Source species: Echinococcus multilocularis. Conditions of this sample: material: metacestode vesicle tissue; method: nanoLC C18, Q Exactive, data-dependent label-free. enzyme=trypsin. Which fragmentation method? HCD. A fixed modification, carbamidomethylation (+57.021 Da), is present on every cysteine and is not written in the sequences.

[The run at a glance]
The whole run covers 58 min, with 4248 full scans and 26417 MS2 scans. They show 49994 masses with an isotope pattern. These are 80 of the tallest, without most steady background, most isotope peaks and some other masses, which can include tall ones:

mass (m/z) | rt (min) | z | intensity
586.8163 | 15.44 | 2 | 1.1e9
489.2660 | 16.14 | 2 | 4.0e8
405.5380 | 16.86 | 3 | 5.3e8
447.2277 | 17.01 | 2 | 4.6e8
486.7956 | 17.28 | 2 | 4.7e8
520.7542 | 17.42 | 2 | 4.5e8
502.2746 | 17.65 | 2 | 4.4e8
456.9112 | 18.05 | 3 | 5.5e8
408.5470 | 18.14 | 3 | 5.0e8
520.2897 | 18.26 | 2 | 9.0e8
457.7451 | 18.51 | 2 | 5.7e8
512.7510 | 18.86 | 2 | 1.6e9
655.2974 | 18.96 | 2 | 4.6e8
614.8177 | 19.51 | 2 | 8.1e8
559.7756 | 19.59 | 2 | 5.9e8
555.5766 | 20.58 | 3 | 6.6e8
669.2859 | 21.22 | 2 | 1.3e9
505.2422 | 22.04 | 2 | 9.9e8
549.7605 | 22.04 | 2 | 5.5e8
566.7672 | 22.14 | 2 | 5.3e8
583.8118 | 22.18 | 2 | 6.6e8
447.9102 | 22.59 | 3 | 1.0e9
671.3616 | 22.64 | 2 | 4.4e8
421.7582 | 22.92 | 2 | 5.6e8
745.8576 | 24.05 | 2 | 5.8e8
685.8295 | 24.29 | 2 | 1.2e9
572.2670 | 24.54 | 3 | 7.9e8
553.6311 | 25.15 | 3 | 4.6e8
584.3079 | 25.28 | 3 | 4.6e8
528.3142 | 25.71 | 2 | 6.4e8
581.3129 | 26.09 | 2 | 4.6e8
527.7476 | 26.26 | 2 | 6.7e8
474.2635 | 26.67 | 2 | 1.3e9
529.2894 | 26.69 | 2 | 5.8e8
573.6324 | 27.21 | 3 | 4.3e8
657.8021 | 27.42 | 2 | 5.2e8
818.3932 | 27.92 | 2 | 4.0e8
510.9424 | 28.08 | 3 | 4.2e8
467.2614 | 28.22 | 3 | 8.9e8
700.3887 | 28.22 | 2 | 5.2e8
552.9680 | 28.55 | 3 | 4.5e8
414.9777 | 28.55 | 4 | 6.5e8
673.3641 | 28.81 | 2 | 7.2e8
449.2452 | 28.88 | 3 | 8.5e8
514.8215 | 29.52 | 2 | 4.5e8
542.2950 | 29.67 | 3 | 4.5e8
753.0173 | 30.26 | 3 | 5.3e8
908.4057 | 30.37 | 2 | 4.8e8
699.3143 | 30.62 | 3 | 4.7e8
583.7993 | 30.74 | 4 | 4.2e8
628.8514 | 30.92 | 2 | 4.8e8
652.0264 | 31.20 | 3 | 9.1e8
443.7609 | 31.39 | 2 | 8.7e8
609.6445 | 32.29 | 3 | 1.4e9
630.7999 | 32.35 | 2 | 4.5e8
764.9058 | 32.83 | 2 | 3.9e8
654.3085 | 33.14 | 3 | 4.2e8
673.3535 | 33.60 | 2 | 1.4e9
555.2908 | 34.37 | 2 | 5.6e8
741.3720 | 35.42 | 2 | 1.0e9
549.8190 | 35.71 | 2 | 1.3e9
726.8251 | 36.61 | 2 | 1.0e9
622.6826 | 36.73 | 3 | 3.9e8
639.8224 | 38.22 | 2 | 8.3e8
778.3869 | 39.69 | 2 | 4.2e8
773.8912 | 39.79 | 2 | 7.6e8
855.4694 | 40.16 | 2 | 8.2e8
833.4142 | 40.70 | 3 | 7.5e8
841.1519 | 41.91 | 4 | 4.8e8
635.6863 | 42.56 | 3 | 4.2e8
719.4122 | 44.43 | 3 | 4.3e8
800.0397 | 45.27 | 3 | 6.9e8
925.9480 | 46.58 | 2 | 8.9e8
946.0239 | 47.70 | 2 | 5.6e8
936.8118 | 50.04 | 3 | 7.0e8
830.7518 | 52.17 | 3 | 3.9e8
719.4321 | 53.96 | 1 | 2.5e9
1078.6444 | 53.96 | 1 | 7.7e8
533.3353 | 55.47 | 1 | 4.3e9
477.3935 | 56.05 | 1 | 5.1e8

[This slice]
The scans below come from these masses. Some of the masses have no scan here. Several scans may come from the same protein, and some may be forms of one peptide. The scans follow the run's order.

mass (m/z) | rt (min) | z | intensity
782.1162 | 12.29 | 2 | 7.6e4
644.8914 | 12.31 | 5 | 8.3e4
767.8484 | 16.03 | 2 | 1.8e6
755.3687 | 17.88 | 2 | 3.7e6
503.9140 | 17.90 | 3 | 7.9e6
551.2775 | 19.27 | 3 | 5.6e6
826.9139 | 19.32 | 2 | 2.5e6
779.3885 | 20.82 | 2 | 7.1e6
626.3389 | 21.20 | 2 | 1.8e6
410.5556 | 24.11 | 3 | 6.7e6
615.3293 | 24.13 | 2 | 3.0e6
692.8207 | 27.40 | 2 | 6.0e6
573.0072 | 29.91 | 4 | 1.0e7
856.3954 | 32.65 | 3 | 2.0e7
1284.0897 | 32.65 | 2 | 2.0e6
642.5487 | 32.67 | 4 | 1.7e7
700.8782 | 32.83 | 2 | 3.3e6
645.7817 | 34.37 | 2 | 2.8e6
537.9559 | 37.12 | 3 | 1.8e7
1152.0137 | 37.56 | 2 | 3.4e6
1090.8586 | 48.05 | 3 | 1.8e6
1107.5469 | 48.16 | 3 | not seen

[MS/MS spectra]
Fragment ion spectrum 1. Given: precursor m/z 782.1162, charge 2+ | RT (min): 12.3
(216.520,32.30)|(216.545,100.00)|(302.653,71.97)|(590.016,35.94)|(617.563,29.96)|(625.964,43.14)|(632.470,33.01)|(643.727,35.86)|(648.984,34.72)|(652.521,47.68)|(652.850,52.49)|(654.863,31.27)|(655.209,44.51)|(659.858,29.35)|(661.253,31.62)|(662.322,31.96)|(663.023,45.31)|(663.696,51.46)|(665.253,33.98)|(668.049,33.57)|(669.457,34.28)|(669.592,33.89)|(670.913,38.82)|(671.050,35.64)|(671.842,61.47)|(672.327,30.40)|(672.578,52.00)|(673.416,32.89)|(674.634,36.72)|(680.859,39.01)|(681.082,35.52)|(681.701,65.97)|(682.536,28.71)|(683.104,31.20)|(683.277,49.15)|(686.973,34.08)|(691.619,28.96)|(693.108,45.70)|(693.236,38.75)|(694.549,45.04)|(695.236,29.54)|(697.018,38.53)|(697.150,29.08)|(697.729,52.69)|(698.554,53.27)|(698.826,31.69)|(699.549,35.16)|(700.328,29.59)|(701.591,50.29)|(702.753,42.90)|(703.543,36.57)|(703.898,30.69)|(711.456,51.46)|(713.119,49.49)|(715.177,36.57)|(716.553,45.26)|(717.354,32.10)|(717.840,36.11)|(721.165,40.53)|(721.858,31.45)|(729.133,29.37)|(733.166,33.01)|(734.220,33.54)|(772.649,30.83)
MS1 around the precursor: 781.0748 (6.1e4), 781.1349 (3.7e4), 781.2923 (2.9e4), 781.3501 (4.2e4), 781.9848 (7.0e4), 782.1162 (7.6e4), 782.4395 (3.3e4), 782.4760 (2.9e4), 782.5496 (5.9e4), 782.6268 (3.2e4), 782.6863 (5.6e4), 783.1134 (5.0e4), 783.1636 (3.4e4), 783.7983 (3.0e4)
Marked peaks: none made
Sequences that fit: no peptide assigned

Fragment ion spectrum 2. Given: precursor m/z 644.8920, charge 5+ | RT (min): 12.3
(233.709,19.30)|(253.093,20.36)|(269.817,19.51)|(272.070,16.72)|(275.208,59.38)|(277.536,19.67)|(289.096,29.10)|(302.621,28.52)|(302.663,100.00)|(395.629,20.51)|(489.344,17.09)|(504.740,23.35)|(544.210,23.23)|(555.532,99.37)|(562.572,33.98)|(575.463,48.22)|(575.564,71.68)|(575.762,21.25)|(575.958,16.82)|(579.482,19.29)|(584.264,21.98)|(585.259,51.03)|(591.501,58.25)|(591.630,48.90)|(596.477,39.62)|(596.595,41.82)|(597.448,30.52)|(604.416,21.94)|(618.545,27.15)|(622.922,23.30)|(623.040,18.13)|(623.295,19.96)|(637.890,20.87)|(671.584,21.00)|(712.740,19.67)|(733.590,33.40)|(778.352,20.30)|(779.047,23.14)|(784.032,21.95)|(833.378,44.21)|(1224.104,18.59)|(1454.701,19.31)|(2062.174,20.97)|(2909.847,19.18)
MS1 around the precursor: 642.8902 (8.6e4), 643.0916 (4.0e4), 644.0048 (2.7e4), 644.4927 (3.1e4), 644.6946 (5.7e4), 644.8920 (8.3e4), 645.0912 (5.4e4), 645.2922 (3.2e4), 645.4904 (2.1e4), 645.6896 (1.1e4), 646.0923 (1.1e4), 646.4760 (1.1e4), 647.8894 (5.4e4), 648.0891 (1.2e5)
Marked peaks: none made
Sequences that fit: none found

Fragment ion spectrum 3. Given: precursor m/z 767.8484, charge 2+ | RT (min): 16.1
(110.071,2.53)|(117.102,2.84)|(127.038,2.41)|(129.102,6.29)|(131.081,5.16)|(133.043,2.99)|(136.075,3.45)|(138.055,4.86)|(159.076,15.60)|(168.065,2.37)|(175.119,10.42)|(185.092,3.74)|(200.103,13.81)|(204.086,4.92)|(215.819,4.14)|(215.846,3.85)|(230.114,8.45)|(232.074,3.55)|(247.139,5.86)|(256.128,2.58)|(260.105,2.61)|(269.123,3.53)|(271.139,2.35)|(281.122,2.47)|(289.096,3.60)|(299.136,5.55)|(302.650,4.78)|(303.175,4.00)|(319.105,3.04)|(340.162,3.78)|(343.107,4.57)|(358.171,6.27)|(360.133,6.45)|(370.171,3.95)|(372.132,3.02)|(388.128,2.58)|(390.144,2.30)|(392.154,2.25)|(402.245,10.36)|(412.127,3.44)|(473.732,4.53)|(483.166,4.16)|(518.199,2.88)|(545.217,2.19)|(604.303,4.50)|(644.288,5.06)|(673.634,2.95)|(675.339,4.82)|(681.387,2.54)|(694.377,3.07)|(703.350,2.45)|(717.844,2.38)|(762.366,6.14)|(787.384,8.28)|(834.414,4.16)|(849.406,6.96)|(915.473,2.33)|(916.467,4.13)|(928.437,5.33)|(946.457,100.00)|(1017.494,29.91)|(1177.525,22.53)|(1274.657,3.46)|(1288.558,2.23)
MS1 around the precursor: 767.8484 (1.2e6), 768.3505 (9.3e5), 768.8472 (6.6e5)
Marked peaks: 175.12 [y1 +R]; 303.18 [y2 +Q]; 402.25 [y3 +V]; 604.30 [y5 +SD]; 675.34 [y6 +A]; 762.37 [y7 +S]; 849.41 [y8 +S]; 946.46 [y9 +P]; 473.73 [y9²⁺]; 1017.49 [y10 +A]; 1177.53 [y11 +C]; 159.08 [b2 +SA]; 230.11 [b3 +A]; 358.17 [b4 +Q]; 518.20 [b5 +C]; 1288.56 [y12-NH3]; 644.29 [y12-H2O²⁺]; 340.16 [b4-H2O]; 131.08 [a2]; 185.09 [internal PS]; 200.10 [internal AQ]; 232.07 [internal CA]; 256.13 [internal APS]; 271.14 [internal AAQ]; 289.10 [internal QC]; 360.13 [internal AQC]; 545.22 [internal PSSASD]; 133.04 [immonium C(cam)]
Sequences that fit:
* SAAQCAPSSASDVQR: 99%

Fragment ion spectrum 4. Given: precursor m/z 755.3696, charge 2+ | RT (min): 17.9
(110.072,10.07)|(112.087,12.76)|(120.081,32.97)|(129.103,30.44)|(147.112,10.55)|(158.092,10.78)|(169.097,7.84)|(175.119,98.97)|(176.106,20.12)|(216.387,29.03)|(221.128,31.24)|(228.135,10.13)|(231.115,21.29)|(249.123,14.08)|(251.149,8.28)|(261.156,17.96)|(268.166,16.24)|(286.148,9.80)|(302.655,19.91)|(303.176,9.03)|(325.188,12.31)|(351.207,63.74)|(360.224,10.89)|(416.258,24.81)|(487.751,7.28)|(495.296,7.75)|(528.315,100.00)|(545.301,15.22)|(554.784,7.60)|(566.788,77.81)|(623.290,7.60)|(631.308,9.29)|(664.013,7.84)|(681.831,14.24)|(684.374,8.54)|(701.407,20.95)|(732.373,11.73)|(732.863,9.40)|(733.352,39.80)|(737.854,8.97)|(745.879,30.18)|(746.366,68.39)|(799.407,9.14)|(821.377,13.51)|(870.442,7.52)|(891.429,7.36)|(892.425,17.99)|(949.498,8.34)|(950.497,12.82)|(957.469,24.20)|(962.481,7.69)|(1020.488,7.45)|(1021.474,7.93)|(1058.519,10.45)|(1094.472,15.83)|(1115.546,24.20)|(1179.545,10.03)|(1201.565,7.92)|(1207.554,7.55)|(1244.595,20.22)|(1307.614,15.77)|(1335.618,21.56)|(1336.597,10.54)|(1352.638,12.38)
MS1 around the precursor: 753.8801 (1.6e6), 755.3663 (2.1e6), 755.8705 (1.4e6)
Marked peaks: 175.12 [y1 +R]; 303.18 [y2 +Q]; 416.26 [y3 +I]; 545.30 [y4 +E]; 701.41 [y5 +R]; 487.75 [y8²⁺ +SAD]; 566.79 [y10²⁺ +GT]; 631.31 [y11²⁺ +E]; 681.83 [y12²⁺ +T]; 249.12 [b2 +FT]; 1094.47 [b10]; 1207.55 [b11 +I]; 1335.62 [b12 +Q]; 158.09 [y1-NH3]; 286.15 [y2-NH3]; 684.37 [y5-NH3]; 799.41 [y6-NH3]; 870.44 [y7-NH3]; 957.47 [y8-NH3]; 1058.52 [y9-NH3]; 1115.55 [y10-NH3]; 1244.60 [y11-NH3]; 231.12 [b2-H2O]; 221.13 [a2]; 1307.61 [a12]; 746.37 [parent-H2O²⁺]; 112.09 [immonium R-NH3]; 120.08 [immonium F]
Sequences that fit:
* FTEGTSADREIQR: 99%

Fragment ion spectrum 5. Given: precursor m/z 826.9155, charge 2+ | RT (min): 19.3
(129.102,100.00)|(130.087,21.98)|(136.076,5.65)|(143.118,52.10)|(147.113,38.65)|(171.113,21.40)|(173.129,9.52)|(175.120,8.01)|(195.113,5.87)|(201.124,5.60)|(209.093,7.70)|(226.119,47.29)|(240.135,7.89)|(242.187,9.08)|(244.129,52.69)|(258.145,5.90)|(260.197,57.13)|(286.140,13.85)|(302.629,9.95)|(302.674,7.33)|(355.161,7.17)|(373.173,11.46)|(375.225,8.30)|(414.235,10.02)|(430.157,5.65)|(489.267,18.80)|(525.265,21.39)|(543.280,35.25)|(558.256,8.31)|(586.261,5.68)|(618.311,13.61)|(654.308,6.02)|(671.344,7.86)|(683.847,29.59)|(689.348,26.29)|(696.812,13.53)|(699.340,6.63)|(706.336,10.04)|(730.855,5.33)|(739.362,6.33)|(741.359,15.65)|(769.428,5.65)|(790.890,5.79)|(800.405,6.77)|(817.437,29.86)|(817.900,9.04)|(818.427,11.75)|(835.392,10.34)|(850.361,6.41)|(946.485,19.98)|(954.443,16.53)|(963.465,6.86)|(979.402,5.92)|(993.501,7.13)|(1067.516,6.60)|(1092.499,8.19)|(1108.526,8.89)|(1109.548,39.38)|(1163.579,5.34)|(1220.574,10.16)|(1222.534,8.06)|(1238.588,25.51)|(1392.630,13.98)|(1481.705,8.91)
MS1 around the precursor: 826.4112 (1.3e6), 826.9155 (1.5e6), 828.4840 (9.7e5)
Marked peaks: 147.11 [y1 +K]; 260.20 [y2 +L]; 375.23 [y3 +D]; 489.27 [y4 +N]; 618.31 [y5 +E]; 689.35 [y6 +A]; 817.44 [y7 +K]; 946.49 [y8 +E]; 1109.55 [y9 +Y]; 1238.59 [y10 +E]; 683.85 [y11²⁺ +K]; 1481.71 [y12 +D]; 741.36 [y12²⁺]; 790.89 [y13²⁺ +V]; 171.11 [b2 +AV]; 286.14 [b3 +D]; 414.24 [b4 +K]; 543.28 [b5 +E]; 706.34 [b6 +Y]; 835.39 [b7 +E]; 1392.63 [b12]; 696.81 [b12²⁺]; 129.10 [y1-H2O]; 130.09 [y1-NH3]; 242.19 [y2-H2O]; 671.34 [y6-H2O]; 1220.57 [y10-H2O]; 525.27 [b5-H2O]; 143.12 [a2]; 258.15 [a3]; 817.90 [parent-NH3²⁺]; 244.13 [internal DK]; 355.16 [internal DKE-H2O]; 373.17 [internal DKE]; 430.16 [internal AEND]; 136.08 [immonium Y]
Sequences that fit:
* AVDKEYEKAENDLK at M+1: 99%

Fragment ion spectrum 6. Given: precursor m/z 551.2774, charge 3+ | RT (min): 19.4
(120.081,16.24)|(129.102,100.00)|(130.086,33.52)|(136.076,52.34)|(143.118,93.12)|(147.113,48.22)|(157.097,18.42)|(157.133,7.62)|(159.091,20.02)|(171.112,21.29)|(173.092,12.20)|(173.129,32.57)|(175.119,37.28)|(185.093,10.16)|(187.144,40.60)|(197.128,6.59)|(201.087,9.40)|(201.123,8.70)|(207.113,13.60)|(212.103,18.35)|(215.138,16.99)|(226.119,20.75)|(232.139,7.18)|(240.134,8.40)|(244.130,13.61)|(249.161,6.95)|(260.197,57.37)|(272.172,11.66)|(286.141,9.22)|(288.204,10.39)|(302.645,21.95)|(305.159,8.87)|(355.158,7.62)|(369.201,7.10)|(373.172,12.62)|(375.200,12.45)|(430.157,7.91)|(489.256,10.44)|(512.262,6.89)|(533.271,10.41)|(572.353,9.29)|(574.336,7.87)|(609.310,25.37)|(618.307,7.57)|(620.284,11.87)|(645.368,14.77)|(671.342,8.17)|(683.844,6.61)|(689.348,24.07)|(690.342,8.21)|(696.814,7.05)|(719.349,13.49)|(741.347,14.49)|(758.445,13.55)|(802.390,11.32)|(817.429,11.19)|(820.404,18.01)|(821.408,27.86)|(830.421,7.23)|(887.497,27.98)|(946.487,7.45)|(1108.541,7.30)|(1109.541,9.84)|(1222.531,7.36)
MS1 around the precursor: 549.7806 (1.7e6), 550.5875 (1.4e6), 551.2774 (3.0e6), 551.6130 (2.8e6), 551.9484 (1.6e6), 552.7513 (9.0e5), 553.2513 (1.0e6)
Marked peaks: 147.11 [y1 +K]; 260.20 [y2 +L]; 618.31 [y5 +END]; 689.35 [y6 +A]; 817.43 [y7 +K]; 946.49 [y8 +E]; 1109.54 [y9 +Y]; 683.84 [y11²⁺ +KE]; 741.35 [y12²⁺ +D]; 171.11 [b2 +AV]; 286.14 [b3 +D]; 696.81 [b12²⁺]; 129.10 [y1-H2O]; 130.09 [y1-NH3]; 671.34 [y6-H2O]; 143.12 [a2]; 355.16 [internal DKE-H2O]; 373.17 [internal DKE]; 430.16 [internal AEND]; 136.08 [immonium Y]
Sequences that fit:
* AVDKEYEKAENDLK: 99%

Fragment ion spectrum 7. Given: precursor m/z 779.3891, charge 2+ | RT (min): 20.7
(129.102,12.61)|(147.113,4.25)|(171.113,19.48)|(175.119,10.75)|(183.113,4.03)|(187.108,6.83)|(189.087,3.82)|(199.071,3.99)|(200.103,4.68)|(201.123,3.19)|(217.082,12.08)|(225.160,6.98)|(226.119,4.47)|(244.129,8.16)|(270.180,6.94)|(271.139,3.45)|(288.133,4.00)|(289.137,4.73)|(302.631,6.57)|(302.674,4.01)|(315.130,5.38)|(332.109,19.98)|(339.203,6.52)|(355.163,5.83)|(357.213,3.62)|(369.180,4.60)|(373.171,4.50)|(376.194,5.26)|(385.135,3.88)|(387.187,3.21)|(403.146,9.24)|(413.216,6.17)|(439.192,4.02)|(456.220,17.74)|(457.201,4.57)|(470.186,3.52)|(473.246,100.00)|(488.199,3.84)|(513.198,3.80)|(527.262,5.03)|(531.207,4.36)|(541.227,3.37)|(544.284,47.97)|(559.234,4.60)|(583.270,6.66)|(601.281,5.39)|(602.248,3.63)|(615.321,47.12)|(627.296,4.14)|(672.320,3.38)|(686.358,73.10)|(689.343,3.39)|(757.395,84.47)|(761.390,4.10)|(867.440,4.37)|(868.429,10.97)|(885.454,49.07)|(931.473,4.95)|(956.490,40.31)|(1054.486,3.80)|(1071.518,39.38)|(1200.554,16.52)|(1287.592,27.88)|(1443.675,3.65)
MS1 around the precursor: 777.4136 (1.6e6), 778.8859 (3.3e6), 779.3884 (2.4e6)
Marked peaks: 175.12 [y1 +R]; 376.19 [y4 +GGS]; 473.25 [y5 +P]; 544.28 [y6 +A]; 615.32 [y7 +A]; 686.36 [y8 +A]; 757.40 [y9 +A]; 885.45 [y10 +Q]; 956.49 [y11 +A]; 1071.52 [y12 +D]; 1200.55 [y13 +E]; 1287.59 [y14 +S]; 1443.68 [y16 +GV]; 171.11 [b2 +IG]; 270.18 [b3 +V]; 357.21 [b4 +S]; 601.28 [b6 +ED]; 672.32 [b7 +A]; 456.22 [y5-NH3]; 527.26 [y6-NH3]; 867.44 [y10-H2O]; 868.43 [y10-NH3]; 1054.49 [y12-NH3]; 339.20 [b4-H2O]; 583.27 [b6-H2O]; 187.11 [internal VS]; 189.09 [internal SE-CO]; 199.07 [internal SE-H2O]; 200.10 [internal AQ]; 217.08 [internal SE]; 226.12 [internal APG]; 244.13 [internal GVS]; 271.14 [internal AQA]; 315.13 [internal DAQ]; 332.11 [internal SED]; 373.17 [internal GVSE]; 403.15 [internal SEDA]
Sequences that fit:
* IGVSEDAQAAAAPGGSR at M+1: 99%

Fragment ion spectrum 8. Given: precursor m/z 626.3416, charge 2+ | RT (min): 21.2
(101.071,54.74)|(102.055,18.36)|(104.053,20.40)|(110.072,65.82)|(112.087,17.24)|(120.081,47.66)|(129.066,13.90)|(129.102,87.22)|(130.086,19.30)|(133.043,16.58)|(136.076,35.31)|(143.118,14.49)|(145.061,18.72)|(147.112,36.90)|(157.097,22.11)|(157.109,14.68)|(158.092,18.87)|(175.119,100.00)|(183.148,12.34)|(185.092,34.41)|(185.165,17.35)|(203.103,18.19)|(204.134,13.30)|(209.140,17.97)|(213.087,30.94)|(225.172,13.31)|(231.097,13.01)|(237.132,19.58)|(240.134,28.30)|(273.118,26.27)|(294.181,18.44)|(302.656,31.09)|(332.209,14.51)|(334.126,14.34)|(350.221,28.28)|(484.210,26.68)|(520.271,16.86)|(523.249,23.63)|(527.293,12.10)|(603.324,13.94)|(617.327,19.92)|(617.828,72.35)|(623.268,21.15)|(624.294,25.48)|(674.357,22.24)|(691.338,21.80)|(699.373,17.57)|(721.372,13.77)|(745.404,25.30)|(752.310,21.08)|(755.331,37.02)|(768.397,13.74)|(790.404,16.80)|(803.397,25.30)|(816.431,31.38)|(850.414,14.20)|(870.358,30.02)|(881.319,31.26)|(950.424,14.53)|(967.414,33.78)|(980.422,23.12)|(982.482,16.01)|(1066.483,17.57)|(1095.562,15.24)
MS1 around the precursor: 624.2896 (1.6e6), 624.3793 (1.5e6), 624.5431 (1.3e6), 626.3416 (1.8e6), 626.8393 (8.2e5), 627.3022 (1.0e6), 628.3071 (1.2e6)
Marked peaks: 175.12 [y1 +R]; 982.48 [y8]; 1095.56 [y9 +I]; 691.34 [b5]; 790.40 [b6 +V]; 157.11 [y1-H2O]; 158.09 [y1-NH3]; 617.33 [parent-H2O²⁺]; 617.83 [parent-NH3²⁺]; 102.06 [immonium E]; 112.09 [immonium R-NH3]; 136.08 [immonium Y]
Sequences that fit:
* RIEYEVVSTR: 99%
Another precursor seems to contribute: GDLPDMTSSSSR, 2+, precursor 626.78. Ions: 624.29 [y6]; 755.33 [y7]; 870.36 [y8]; 967.41 [y9]

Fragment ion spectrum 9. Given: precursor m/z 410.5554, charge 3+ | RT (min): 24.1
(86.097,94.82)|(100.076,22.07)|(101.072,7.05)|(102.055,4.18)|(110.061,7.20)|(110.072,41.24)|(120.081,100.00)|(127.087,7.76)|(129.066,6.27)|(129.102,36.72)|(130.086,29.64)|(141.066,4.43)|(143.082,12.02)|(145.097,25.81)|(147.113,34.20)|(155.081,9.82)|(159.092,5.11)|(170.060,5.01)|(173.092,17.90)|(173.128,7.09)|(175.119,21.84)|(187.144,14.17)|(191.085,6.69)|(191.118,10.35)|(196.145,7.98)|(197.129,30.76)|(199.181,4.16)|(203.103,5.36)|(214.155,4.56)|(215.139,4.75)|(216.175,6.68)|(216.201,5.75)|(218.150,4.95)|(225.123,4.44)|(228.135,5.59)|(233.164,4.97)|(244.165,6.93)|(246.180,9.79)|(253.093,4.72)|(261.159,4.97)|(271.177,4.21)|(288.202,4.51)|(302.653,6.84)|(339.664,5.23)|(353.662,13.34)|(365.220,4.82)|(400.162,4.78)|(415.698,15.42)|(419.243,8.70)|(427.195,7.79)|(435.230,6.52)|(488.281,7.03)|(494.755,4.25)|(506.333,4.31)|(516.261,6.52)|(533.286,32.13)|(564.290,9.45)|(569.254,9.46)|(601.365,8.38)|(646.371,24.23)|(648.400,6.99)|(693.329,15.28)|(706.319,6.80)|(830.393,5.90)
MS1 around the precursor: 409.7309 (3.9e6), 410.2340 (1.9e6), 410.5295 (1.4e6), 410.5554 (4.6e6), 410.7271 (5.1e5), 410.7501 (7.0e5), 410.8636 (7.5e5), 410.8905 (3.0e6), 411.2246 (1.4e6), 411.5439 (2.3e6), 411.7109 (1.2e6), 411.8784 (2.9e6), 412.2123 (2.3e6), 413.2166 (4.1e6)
Marked peaks: 147.11 [y1 +K]; 246.18 [y2 +V]; 506.33 [y4 +FI]; 494.76 [y8²⁺]; 129.10 [y1-H2O]; 130.09 [y1-NH3]; 435.23 [y7-H2O²⁺]; 225.12 [b2-NH3]; 569.25 [b5-H2O]; 706.32 [b6-H2O]; 353.66 [b6-H2O²⁺]; 427.20 [b7-H2O²⁺]; 101.07 [a1]; 214.16 [a2]; 187.14 [internal LT-CO]; 197.13 [internal LT-H2O]; 215.14 [internal LT]; 233.16 [internal FI-CO]; 253.09 [internal DH]; 261.16 [internal FI]; 400.16 [internal DHF]; 86.10 [immonium L/I]; 102.06 [immonium E]; 110.07 [immonium H]; 120.08 [immonium F]
Sequences that fit:
* QLTEDHFIVK: 90%

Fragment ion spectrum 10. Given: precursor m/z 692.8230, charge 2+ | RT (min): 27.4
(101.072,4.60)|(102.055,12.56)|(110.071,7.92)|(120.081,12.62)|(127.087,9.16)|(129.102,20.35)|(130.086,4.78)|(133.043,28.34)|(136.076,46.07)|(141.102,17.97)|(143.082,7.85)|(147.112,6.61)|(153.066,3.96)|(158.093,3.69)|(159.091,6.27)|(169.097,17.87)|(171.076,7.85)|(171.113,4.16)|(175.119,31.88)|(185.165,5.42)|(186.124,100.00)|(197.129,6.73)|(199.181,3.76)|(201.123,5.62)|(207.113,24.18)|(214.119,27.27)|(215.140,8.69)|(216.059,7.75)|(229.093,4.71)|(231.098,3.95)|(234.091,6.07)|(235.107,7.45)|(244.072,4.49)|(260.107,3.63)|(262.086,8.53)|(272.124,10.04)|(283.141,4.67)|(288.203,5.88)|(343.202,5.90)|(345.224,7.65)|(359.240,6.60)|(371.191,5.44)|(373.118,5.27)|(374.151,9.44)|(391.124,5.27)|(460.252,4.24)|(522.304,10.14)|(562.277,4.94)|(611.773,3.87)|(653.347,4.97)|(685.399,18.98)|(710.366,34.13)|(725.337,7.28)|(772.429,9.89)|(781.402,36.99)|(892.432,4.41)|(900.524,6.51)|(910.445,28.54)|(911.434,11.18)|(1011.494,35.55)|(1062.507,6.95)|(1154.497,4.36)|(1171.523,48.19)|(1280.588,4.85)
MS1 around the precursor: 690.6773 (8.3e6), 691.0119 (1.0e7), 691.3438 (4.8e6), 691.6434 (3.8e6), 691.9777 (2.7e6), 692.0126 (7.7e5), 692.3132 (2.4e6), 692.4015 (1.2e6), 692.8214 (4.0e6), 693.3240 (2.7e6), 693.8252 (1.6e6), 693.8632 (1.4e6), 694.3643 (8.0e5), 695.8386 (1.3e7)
Marked peaks: 175.12 [y1 +R]; 288.20 [y2 +I]; 359.24 [y3 +A]; 522.30 [y4 +Y]; 653.35 [y5 +M]; 710.37 [y6 +G]; 781.40 [y7 +A]; 910.45 [y8 +E]; 1011.49 [y9 +T]; 1171.52 [y10 +C]; 214.12 [b2 +NV]; 374.15 [b3 +C]; 158.09 [y1-NH3]; 892.43 [y8-H2O]; 1154.50 [y10-NH3]; 186.12 [a2]; 207.11 [internal YA-CO]; 231.10 [internal TE]; 234.09 [internal CT-CO]; 235.11 [internal YA]; 260.11 [internal VC]; 262.09 [internal CT]; 102.06 [immonium E]; 133.04 [immonium C(cam)]; 136.08 [immonium Y]
Sequences that fit:
* NVCTEAGMYAIR: 99%
Another precursor seems to contribute: AAEVLKAEGINLR, 2+, precursor 692.40. Ions: 143.08 [b2]; 272.12 [b3]; 371.19 [b4]; 772.43 [y7]; 900.52 [y8]

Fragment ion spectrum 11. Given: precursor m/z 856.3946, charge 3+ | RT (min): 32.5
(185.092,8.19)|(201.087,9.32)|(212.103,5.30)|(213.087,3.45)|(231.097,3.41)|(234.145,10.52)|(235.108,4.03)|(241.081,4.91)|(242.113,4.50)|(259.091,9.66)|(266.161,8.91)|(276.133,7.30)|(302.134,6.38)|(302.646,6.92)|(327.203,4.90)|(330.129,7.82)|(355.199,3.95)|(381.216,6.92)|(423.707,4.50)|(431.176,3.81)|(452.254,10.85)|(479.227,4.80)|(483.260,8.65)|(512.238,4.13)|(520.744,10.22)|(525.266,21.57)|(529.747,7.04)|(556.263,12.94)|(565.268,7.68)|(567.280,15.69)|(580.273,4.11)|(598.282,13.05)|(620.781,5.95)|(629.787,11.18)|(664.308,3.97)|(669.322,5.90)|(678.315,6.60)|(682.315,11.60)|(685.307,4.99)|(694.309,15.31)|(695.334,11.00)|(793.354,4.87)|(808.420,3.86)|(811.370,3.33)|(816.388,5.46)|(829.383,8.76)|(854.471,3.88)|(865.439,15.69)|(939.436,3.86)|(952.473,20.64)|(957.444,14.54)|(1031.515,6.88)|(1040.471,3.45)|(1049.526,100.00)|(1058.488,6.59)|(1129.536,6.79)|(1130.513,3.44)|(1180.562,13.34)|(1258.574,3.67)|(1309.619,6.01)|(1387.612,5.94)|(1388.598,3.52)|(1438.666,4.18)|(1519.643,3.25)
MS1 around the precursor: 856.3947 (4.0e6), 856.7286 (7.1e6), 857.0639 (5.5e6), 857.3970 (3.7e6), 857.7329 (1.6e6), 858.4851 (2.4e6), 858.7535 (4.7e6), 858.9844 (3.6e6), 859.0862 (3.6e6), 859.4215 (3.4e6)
Marked peaks: 234.15 [y2 +SK]; 381.22 [y3 +F]; 452.25 [y4 +A]; 695.33 [y6 +QD]; 808.42 [y7 +L]; 865.44 [y8 +G]; 952.47 [y9 +S]; 1049.53 [y10 +P]; 525.27 [y10²⁺]; 1180.56 [y11 +M]; 1309.62 [y12 +E]; 1438.67 [y13 +E]; 266.16 [b2 +HK]; 567.28 [b5 +TEA]; 682.32 [b6 +D]; 829.38 [b7 +F]; 957.44 [b8 +Q]; 479.23 [b8²⁺]; 1058.49 [b9 +T]; 529.75 [b9²⁺]; 1129.54 [b10 +A]; 565.27 [b10²⁺]; 1258.57 [b11 +E]; 629.79 [b11²⁺]; 1387.61 [b12 +E]; 694.31 [b12²⁺]; 678.32 [y6-NH3]; 1031.52 [y10-H2O]; 664.31 [b6-H2O]; 811.37 [b7-H2O]; 939.44 [b8-H2O]; 1040.47 [b9-H2O]; 520.74 [b9-H2O²⁺]; 556.26 [b10-H2O²⁺]; 620.78 [b11-H2O²⁺]; 685.31 [b12-H2O²⁺]; 185.09 [internal PS]; 201.09 [internal EA]; 213.09 [internal TE-H2O]; 231.10 [internal TE]; 235.11 [internal FS]; 241.08 [internal EE-H2O]; 242.11 [internal PSG]; 259.09 [internal EE]; 276.13 [internal FQ]; 302.13 [internal TEA]; 330.13 [internal AEE]; 355.20 [internal PSGL]; 431.18 [internal TAEE]; 483.26 [internal PSGLQ]; 598.28 [internal PSGLQD]
Sequences that fit:
* HKTEADFQTAEEMPSGLQDAFSK: 99%

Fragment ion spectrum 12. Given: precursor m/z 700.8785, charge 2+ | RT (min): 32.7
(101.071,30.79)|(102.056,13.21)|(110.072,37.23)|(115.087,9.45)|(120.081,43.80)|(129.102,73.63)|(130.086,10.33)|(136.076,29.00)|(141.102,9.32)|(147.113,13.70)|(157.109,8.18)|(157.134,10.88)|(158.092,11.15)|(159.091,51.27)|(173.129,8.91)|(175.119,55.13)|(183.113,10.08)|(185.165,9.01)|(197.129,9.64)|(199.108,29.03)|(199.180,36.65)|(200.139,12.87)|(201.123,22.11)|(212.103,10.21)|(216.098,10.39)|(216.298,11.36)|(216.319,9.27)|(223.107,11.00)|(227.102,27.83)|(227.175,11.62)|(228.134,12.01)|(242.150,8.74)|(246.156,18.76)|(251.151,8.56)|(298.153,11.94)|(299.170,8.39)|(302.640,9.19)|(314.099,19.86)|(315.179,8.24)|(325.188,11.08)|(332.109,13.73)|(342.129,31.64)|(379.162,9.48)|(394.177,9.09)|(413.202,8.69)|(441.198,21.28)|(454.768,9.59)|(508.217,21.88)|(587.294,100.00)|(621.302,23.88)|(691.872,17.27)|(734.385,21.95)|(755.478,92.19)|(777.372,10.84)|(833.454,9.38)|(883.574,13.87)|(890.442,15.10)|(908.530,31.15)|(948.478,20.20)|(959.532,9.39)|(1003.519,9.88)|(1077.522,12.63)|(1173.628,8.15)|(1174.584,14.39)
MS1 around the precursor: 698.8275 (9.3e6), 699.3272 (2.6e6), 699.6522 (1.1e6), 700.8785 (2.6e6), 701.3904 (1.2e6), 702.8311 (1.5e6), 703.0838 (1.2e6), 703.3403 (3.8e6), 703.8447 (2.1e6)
Marked peaks: 147.11 [y1 +K]; 394.18 [y3 +CS]; 508.22 [y4 +N]; 621.30 [y5 +I]; 734.39 [y6 +I]; 833.45 [y7 +V]; 948.48 [y8 +D]; 1077.52 [y9 +E]; 1174.58 [y10 +P]; 227.18 [b2 +IL]; 129.10 [y1-H2O]; 130.09 [y1-NH3]; 199.18 [a2]; 691.87 [parent-H2O²⁺]; 102.06 [immonium E]
Sequences that fit:
* ILPEDVIINCSK: 99%

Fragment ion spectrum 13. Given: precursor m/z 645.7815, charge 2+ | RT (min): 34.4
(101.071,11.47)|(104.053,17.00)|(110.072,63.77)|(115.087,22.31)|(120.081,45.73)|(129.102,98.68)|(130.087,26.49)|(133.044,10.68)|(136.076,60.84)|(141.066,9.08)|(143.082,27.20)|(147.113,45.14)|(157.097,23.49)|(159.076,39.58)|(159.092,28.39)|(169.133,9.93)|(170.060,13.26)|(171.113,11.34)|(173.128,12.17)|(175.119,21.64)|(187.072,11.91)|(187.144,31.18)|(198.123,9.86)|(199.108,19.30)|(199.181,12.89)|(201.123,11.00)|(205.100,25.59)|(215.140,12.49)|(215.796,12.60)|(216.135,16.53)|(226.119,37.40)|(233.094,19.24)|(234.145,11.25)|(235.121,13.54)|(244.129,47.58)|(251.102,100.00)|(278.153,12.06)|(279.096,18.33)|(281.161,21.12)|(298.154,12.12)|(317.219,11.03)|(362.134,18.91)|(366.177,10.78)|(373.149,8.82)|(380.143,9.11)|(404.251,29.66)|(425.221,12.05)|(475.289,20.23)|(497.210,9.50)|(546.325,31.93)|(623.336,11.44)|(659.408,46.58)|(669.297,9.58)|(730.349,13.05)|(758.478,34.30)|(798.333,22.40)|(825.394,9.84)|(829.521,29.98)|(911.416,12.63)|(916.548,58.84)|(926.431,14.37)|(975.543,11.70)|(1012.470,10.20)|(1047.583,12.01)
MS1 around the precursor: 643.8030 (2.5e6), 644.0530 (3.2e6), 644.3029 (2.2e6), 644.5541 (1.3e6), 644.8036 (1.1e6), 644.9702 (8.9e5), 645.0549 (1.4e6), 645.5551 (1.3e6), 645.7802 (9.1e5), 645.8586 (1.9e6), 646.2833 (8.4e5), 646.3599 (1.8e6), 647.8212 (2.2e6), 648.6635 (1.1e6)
Marked peaks: 147.11 [y1 +K]; 278.15 [y2 +M]; 425.22 [y3 +F]; 669.30 [y5 +ED]; 798.33 [y6 +E]; 911.42 [y7 +I]; 1012.47 [y8 +T]; 279.10 [b2 +DY]; 380.14 [b3 +T]; 129.10 [y1-H2O]; 130.09 [y1-NH3]; 362.13 [b3-H2O]; 251.10 [a2]; 104.05 [immonium M]; 120.08 [immonium F]; 136.08 [immonium Y]
Sequences that fit:
* DYTIEEDFMK: 99%
Another precursor seems to contribute: AATMSAVLAASGIK, 2+, precursor 645.86. Ions: 143.08 [b2]; 244.13 [b3]; 317.22 [y3]; 404.25 [y4]; 475.29 [y5]; 546.33 [y6]; 659.41 [y7]; 758.48 [y8]; 916.55 [y10]; 1047.58 [y11]

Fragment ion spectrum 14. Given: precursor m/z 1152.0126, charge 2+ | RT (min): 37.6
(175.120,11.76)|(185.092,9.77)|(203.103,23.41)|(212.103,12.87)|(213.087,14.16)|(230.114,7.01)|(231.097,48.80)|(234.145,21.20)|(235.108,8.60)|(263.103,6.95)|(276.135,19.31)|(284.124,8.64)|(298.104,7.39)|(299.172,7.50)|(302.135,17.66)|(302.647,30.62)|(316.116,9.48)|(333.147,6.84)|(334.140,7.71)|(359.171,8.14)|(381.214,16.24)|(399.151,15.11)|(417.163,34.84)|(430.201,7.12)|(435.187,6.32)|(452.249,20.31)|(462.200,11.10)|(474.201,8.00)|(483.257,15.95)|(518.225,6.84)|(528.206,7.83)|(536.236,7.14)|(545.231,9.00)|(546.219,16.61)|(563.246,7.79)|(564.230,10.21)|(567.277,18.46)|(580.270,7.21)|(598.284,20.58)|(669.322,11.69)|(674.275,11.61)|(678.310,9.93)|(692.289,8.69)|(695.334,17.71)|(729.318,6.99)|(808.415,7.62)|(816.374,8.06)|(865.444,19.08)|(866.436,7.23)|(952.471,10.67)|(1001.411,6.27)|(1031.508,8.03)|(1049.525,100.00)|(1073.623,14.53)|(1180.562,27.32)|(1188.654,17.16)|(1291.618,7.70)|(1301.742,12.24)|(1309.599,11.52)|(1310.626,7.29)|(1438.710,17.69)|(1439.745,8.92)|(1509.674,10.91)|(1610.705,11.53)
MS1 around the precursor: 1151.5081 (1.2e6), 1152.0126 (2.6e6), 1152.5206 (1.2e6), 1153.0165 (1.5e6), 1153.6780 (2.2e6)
Marked peaks: 234.15 [y2 +SK]; 381.21 [y3 +F]; 452.25 [y4 +A]; 567.28 [y5 +D]; 695.33 [y6 +Q]; 808.42 [y7 +L]; 865.44 [y8 +G]; 952.47 [y9 +S]; 1049.53 [y10 +P]; 1180.56 [y11 +M]; 1309.60 [y12 +E]; 1509.67 [y14 +AE]; 231.10 [b2 +TE]; 302.14 [b3 +A]; 417.16 [b4 +D]; 564.23 [b5 +F]; 692.29 [b6 +Q]; 678.31 [y6-NH3]; 1031.51 [y10-H2O]; 213.09 [b2-H2O]; 284.12 [b3-H2O]; 399.15 [b4-H2O]; 546.22 [b5-H2O]; 674.28 [b6-H2O]; 203.10 [a2]; 536.24 [a5]; 185.09 [internal PS]; 212.10 [internal QT-H2O]; 230.11 [internal QT]; 235.11 [internal FS]; 263.10 [internal DF]; 276.14 [internal FQ]; 298.10 [internal EAD-H2O]; 299.17 [internal GLQ]; 316.12 [internal EAD]; 334.14 [internal ADF]; 462.20 [internal ADFQ]; 483.26 [internal PSGLQ]; 598.28 [internal PSGLQD]
Sequences that fit:
* TEADFQTAEEMPSGLQDAFSK at M+1: 99%

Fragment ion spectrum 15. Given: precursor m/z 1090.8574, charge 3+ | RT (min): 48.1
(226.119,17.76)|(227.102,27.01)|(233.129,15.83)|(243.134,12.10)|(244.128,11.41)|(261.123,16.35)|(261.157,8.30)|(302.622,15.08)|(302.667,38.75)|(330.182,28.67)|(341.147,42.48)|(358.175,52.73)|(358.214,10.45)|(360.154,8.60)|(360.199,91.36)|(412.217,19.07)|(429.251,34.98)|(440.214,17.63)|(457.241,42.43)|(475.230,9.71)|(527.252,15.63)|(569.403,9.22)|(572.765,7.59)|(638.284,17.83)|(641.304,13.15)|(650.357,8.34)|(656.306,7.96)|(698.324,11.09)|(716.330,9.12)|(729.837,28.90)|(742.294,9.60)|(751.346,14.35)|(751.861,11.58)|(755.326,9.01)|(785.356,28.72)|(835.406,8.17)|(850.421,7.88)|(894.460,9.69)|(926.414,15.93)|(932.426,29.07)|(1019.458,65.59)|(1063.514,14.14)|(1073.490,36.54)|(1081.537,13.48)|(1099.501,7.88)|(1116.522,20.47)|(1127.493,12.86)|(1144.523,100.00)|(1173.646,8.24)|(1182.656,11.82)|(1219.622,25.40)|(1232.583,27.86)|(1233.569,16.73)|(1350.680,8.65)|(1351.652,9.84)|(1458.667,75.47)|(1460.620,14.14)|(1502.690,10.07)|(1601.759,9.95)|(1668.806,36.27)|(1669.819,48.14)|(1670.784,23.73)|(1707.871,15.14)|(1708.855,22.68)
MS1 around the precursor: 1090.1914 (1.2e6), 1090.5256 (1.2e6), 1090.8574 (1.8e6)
Marked peaks: 360.20 [y3 +GQR]; 475.23 [y4 +D]; 638.28 [y5 +Y]; 785.36 [y6 +F]; 932.43 [y7 +F]; 1019.46 [y8 +S]; 1232.58 [y10 +NV]; 1458.67 [y12 +PE]; 729.84 [y12²⁺]; 1668.81 [y14 +PL]; 261.16 [b2 +FL]; 641.30 [b5 +EHN]; 698.32 [b6 +G]; 926.41 [b8 +PM]; 1073.49 [b9 +F]; 1144.52 [b10 +A]; 572.77 [b10²⁺]; 751.35 [b13²⁺ +PPY]; 1127.49 [b10-NH3]; 1116.52 [a10]; 227.10 [internal PE]; 233.13 [internal PY-CO]; 243.13 [internal LE]; 261.12 [internal PY]; 341.15 [internal PEN]; 358.18 [internal PPY]; 440.21 [internal PENV]; 457.24 [internal PPYV]; 1669.82 [y14 iso1]
Sequences that fit:
* FLEHNGPMFAPPYVPLPENVSFFYDGQR at M+2: 99%

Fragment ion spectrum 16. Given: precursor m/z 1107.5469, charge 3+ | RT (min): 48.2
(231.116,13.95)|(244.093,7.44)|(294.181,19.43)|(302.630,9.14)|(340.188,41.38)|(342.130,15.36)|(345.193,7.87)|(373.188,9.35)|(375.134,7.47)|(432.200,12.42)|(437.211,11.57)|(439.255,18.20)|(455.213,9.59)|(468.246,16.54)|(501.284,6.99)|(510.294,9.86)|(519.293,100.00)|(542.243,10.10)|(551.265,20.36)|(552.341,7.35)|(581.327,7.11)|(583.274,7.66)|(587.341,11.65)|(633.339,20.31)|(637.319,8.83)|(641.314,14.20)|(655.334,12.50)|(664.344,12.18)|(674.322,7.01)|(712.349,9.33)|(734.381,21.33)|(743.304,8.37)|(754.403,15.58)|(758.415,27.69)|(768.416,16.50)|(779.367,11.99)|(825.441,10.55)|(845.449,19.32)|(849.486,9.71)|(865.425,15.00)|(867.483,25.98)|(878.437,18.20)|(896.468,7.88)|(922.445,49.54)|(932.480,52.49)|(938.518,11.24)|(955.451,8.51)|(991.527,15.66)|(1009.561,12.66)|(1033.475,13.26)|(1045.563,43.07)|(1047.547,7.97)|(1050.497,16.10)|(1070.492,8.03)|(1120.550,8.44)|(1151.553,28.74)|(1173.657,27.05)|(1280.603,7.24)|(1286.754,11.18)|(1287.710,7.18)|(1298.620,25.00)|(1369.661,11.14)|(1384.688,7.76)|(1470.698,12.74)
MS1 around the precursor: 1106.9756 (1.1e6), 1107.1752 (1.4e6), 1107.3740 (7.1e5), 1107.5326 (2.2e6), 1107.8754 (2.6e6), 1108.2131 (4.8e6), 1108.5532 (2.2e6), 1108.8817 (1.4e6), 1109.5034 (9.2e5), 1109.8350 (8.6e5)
Marked peaks: 294.18 [y2 +FK]; 519.29 [y5 +PGA]; 633.34 [y6 +N]; 734.38 [y7 +T]; 865.43 [y8 +M]; 922.45 [y9 +G]; 1050.50 [y10 +Q]; 1151.55 [y11 +T]; 1298.62 [y12 +F]; 1369.66 [y13 +A]; 1470.70 [y14 +T]; 655.33 [b6]; 768.42 [b7 +L]; 867.48 [b8 +V]; 938.52 [b9 +A]; 1009.56 [b10 +A]; 1033.48 [y10-NH3]; 1280.60 [y12-H2O]; 637.32 [b6-H2O]; 244.09 [internal QD]; 340.19 [internal PEL]; 342.13 [internal DPE]; 373.19 [internal VAAM]; 375.13 [internal MQD]; 439.26 [internal PELV]; 455.21 [internal DPEL]; 468.25 [internal PELQ]; 510.29 [internal PELVA]; 581.33 [internal PELVAA]
Sequences that fit:
* ILSDPELVAAMQDPELQTAFTQGMTNPGAFK: 99%

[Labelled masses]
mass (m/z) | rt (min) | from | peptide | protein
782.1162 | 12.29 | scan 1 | no label | -
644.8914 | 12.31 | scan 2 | no label | -
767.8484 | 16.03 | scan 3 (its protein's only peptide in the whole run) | SAAQCAPSSASDVQR | Vacuolar protein sorting-associated protein 16 homolog (A0A068YC86) (rests on one peptide)
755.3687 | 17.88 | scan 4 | FTEGTSADREIQR | 26s protease regulatory subunit s10b (A0A068XY68)
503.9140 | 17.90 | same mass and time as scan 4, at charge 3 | FTEGTSADREIQR | 26s protease regulatory subunit s10b (A0A068XY68)
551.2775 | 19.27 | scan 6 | AVDKEYEKAENDLK | 26s protease regulatory subunit s10b (A0A068XY68)
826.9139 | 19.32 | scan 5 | AVDKEYEKAENDLK at M+1 | 26s protease regulatory subunit s10b (A0A068XY68)
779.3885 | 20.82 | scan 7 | IGVSEDAQAAAAPGGSR at M+1 | Mitochondrial import receptor subunit tom34 (A0A068Y8X6)
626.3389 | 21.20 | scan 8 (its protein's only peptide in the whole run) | RIEYEVVSTR | Proteasome subunit beta (A0A087VXI5) (rests on one peptide)
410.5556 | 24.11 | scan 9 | QLTEDHFIVK | 26s protease regulatory subunit s10b (A0A068XY68)
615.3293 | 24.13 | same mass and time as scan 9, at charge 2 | QLTEDHFIVK | 26s protease regulatory subunit s10b (A0A068XY68)
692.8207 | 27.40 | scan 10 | NVCTEAGMYAIR | 26s protease regulatory subunit s10b (A0A068XY68)
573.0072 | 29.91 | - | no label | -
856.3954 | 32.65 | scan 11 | HKTEADFQTAEEMPSGLQDAFSK | Mitochondrial import receptor subunit tom34 (A0A068Y8X6)
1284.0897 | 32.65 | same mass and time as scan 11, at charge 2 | HKTEADFQTAEEMPSGLQDAFSK | Mitochondrial import receptor subunit tom34 (A0A068Y8X6)
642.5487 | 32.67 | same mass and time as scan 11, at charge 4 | HKTEADFQTAEEMPSGLQDAFSK | Mitochondrial import receptor subunit tom34 (A0A068Y8X6)
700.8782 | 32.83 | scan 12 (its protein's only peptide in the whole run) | ILPEDVIINCSK | DNA topoisomerase I (A0A068YB13) (rests on one peptide)
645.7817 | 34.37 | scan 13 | DYTIEEDFMK | 26s protease regulatory subunit s10b (A0A068XY68)
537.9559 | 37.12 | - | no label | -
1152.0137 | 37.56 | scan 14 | TEADFQTAEEMPSGLQDAFSK at M+1 | Mitochondrial import receptor subunit tom34 (A0A068Y8X6)
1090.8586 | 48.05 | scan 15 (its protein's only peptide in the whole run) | FLEHNGPMFAPPYVPLPENVSFFYDGQR at M+2 | DNA topoisomerase I (A0A068YB13) (rests on one peptide)
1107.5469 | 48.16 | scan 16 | ILSDPELVAAMQDPELQTAFTQGMTNPGAFK | Mitochondrial import receptor subunit tom34 (A0A068Y8X6)

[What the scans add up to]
- Scans 4, 5, 6, 9, 10 and 13: 5 peptides of 26s protease regulatory subunit s10b (EmuJ_000440700, A0A068XY68). These scans cover residues 42-55, 70-79, 250-262, 352-363 and 367-376 of its 396 residues.
- Scans 7, 11, 14 and 16: 4 peptides of Mitochondrial import receptor subunit tom34 (EmuJ_000887500, A0A068Y8X6). These scans cover residues 263-316 and 335-351 of its 398 residues.
- Scans 12 and 15: 2 peptides of DNA topoisomerase I (EmuJ_000700500, A0A068YB13). These scans cover residues 110-137 and 268-279 of its 685 residues.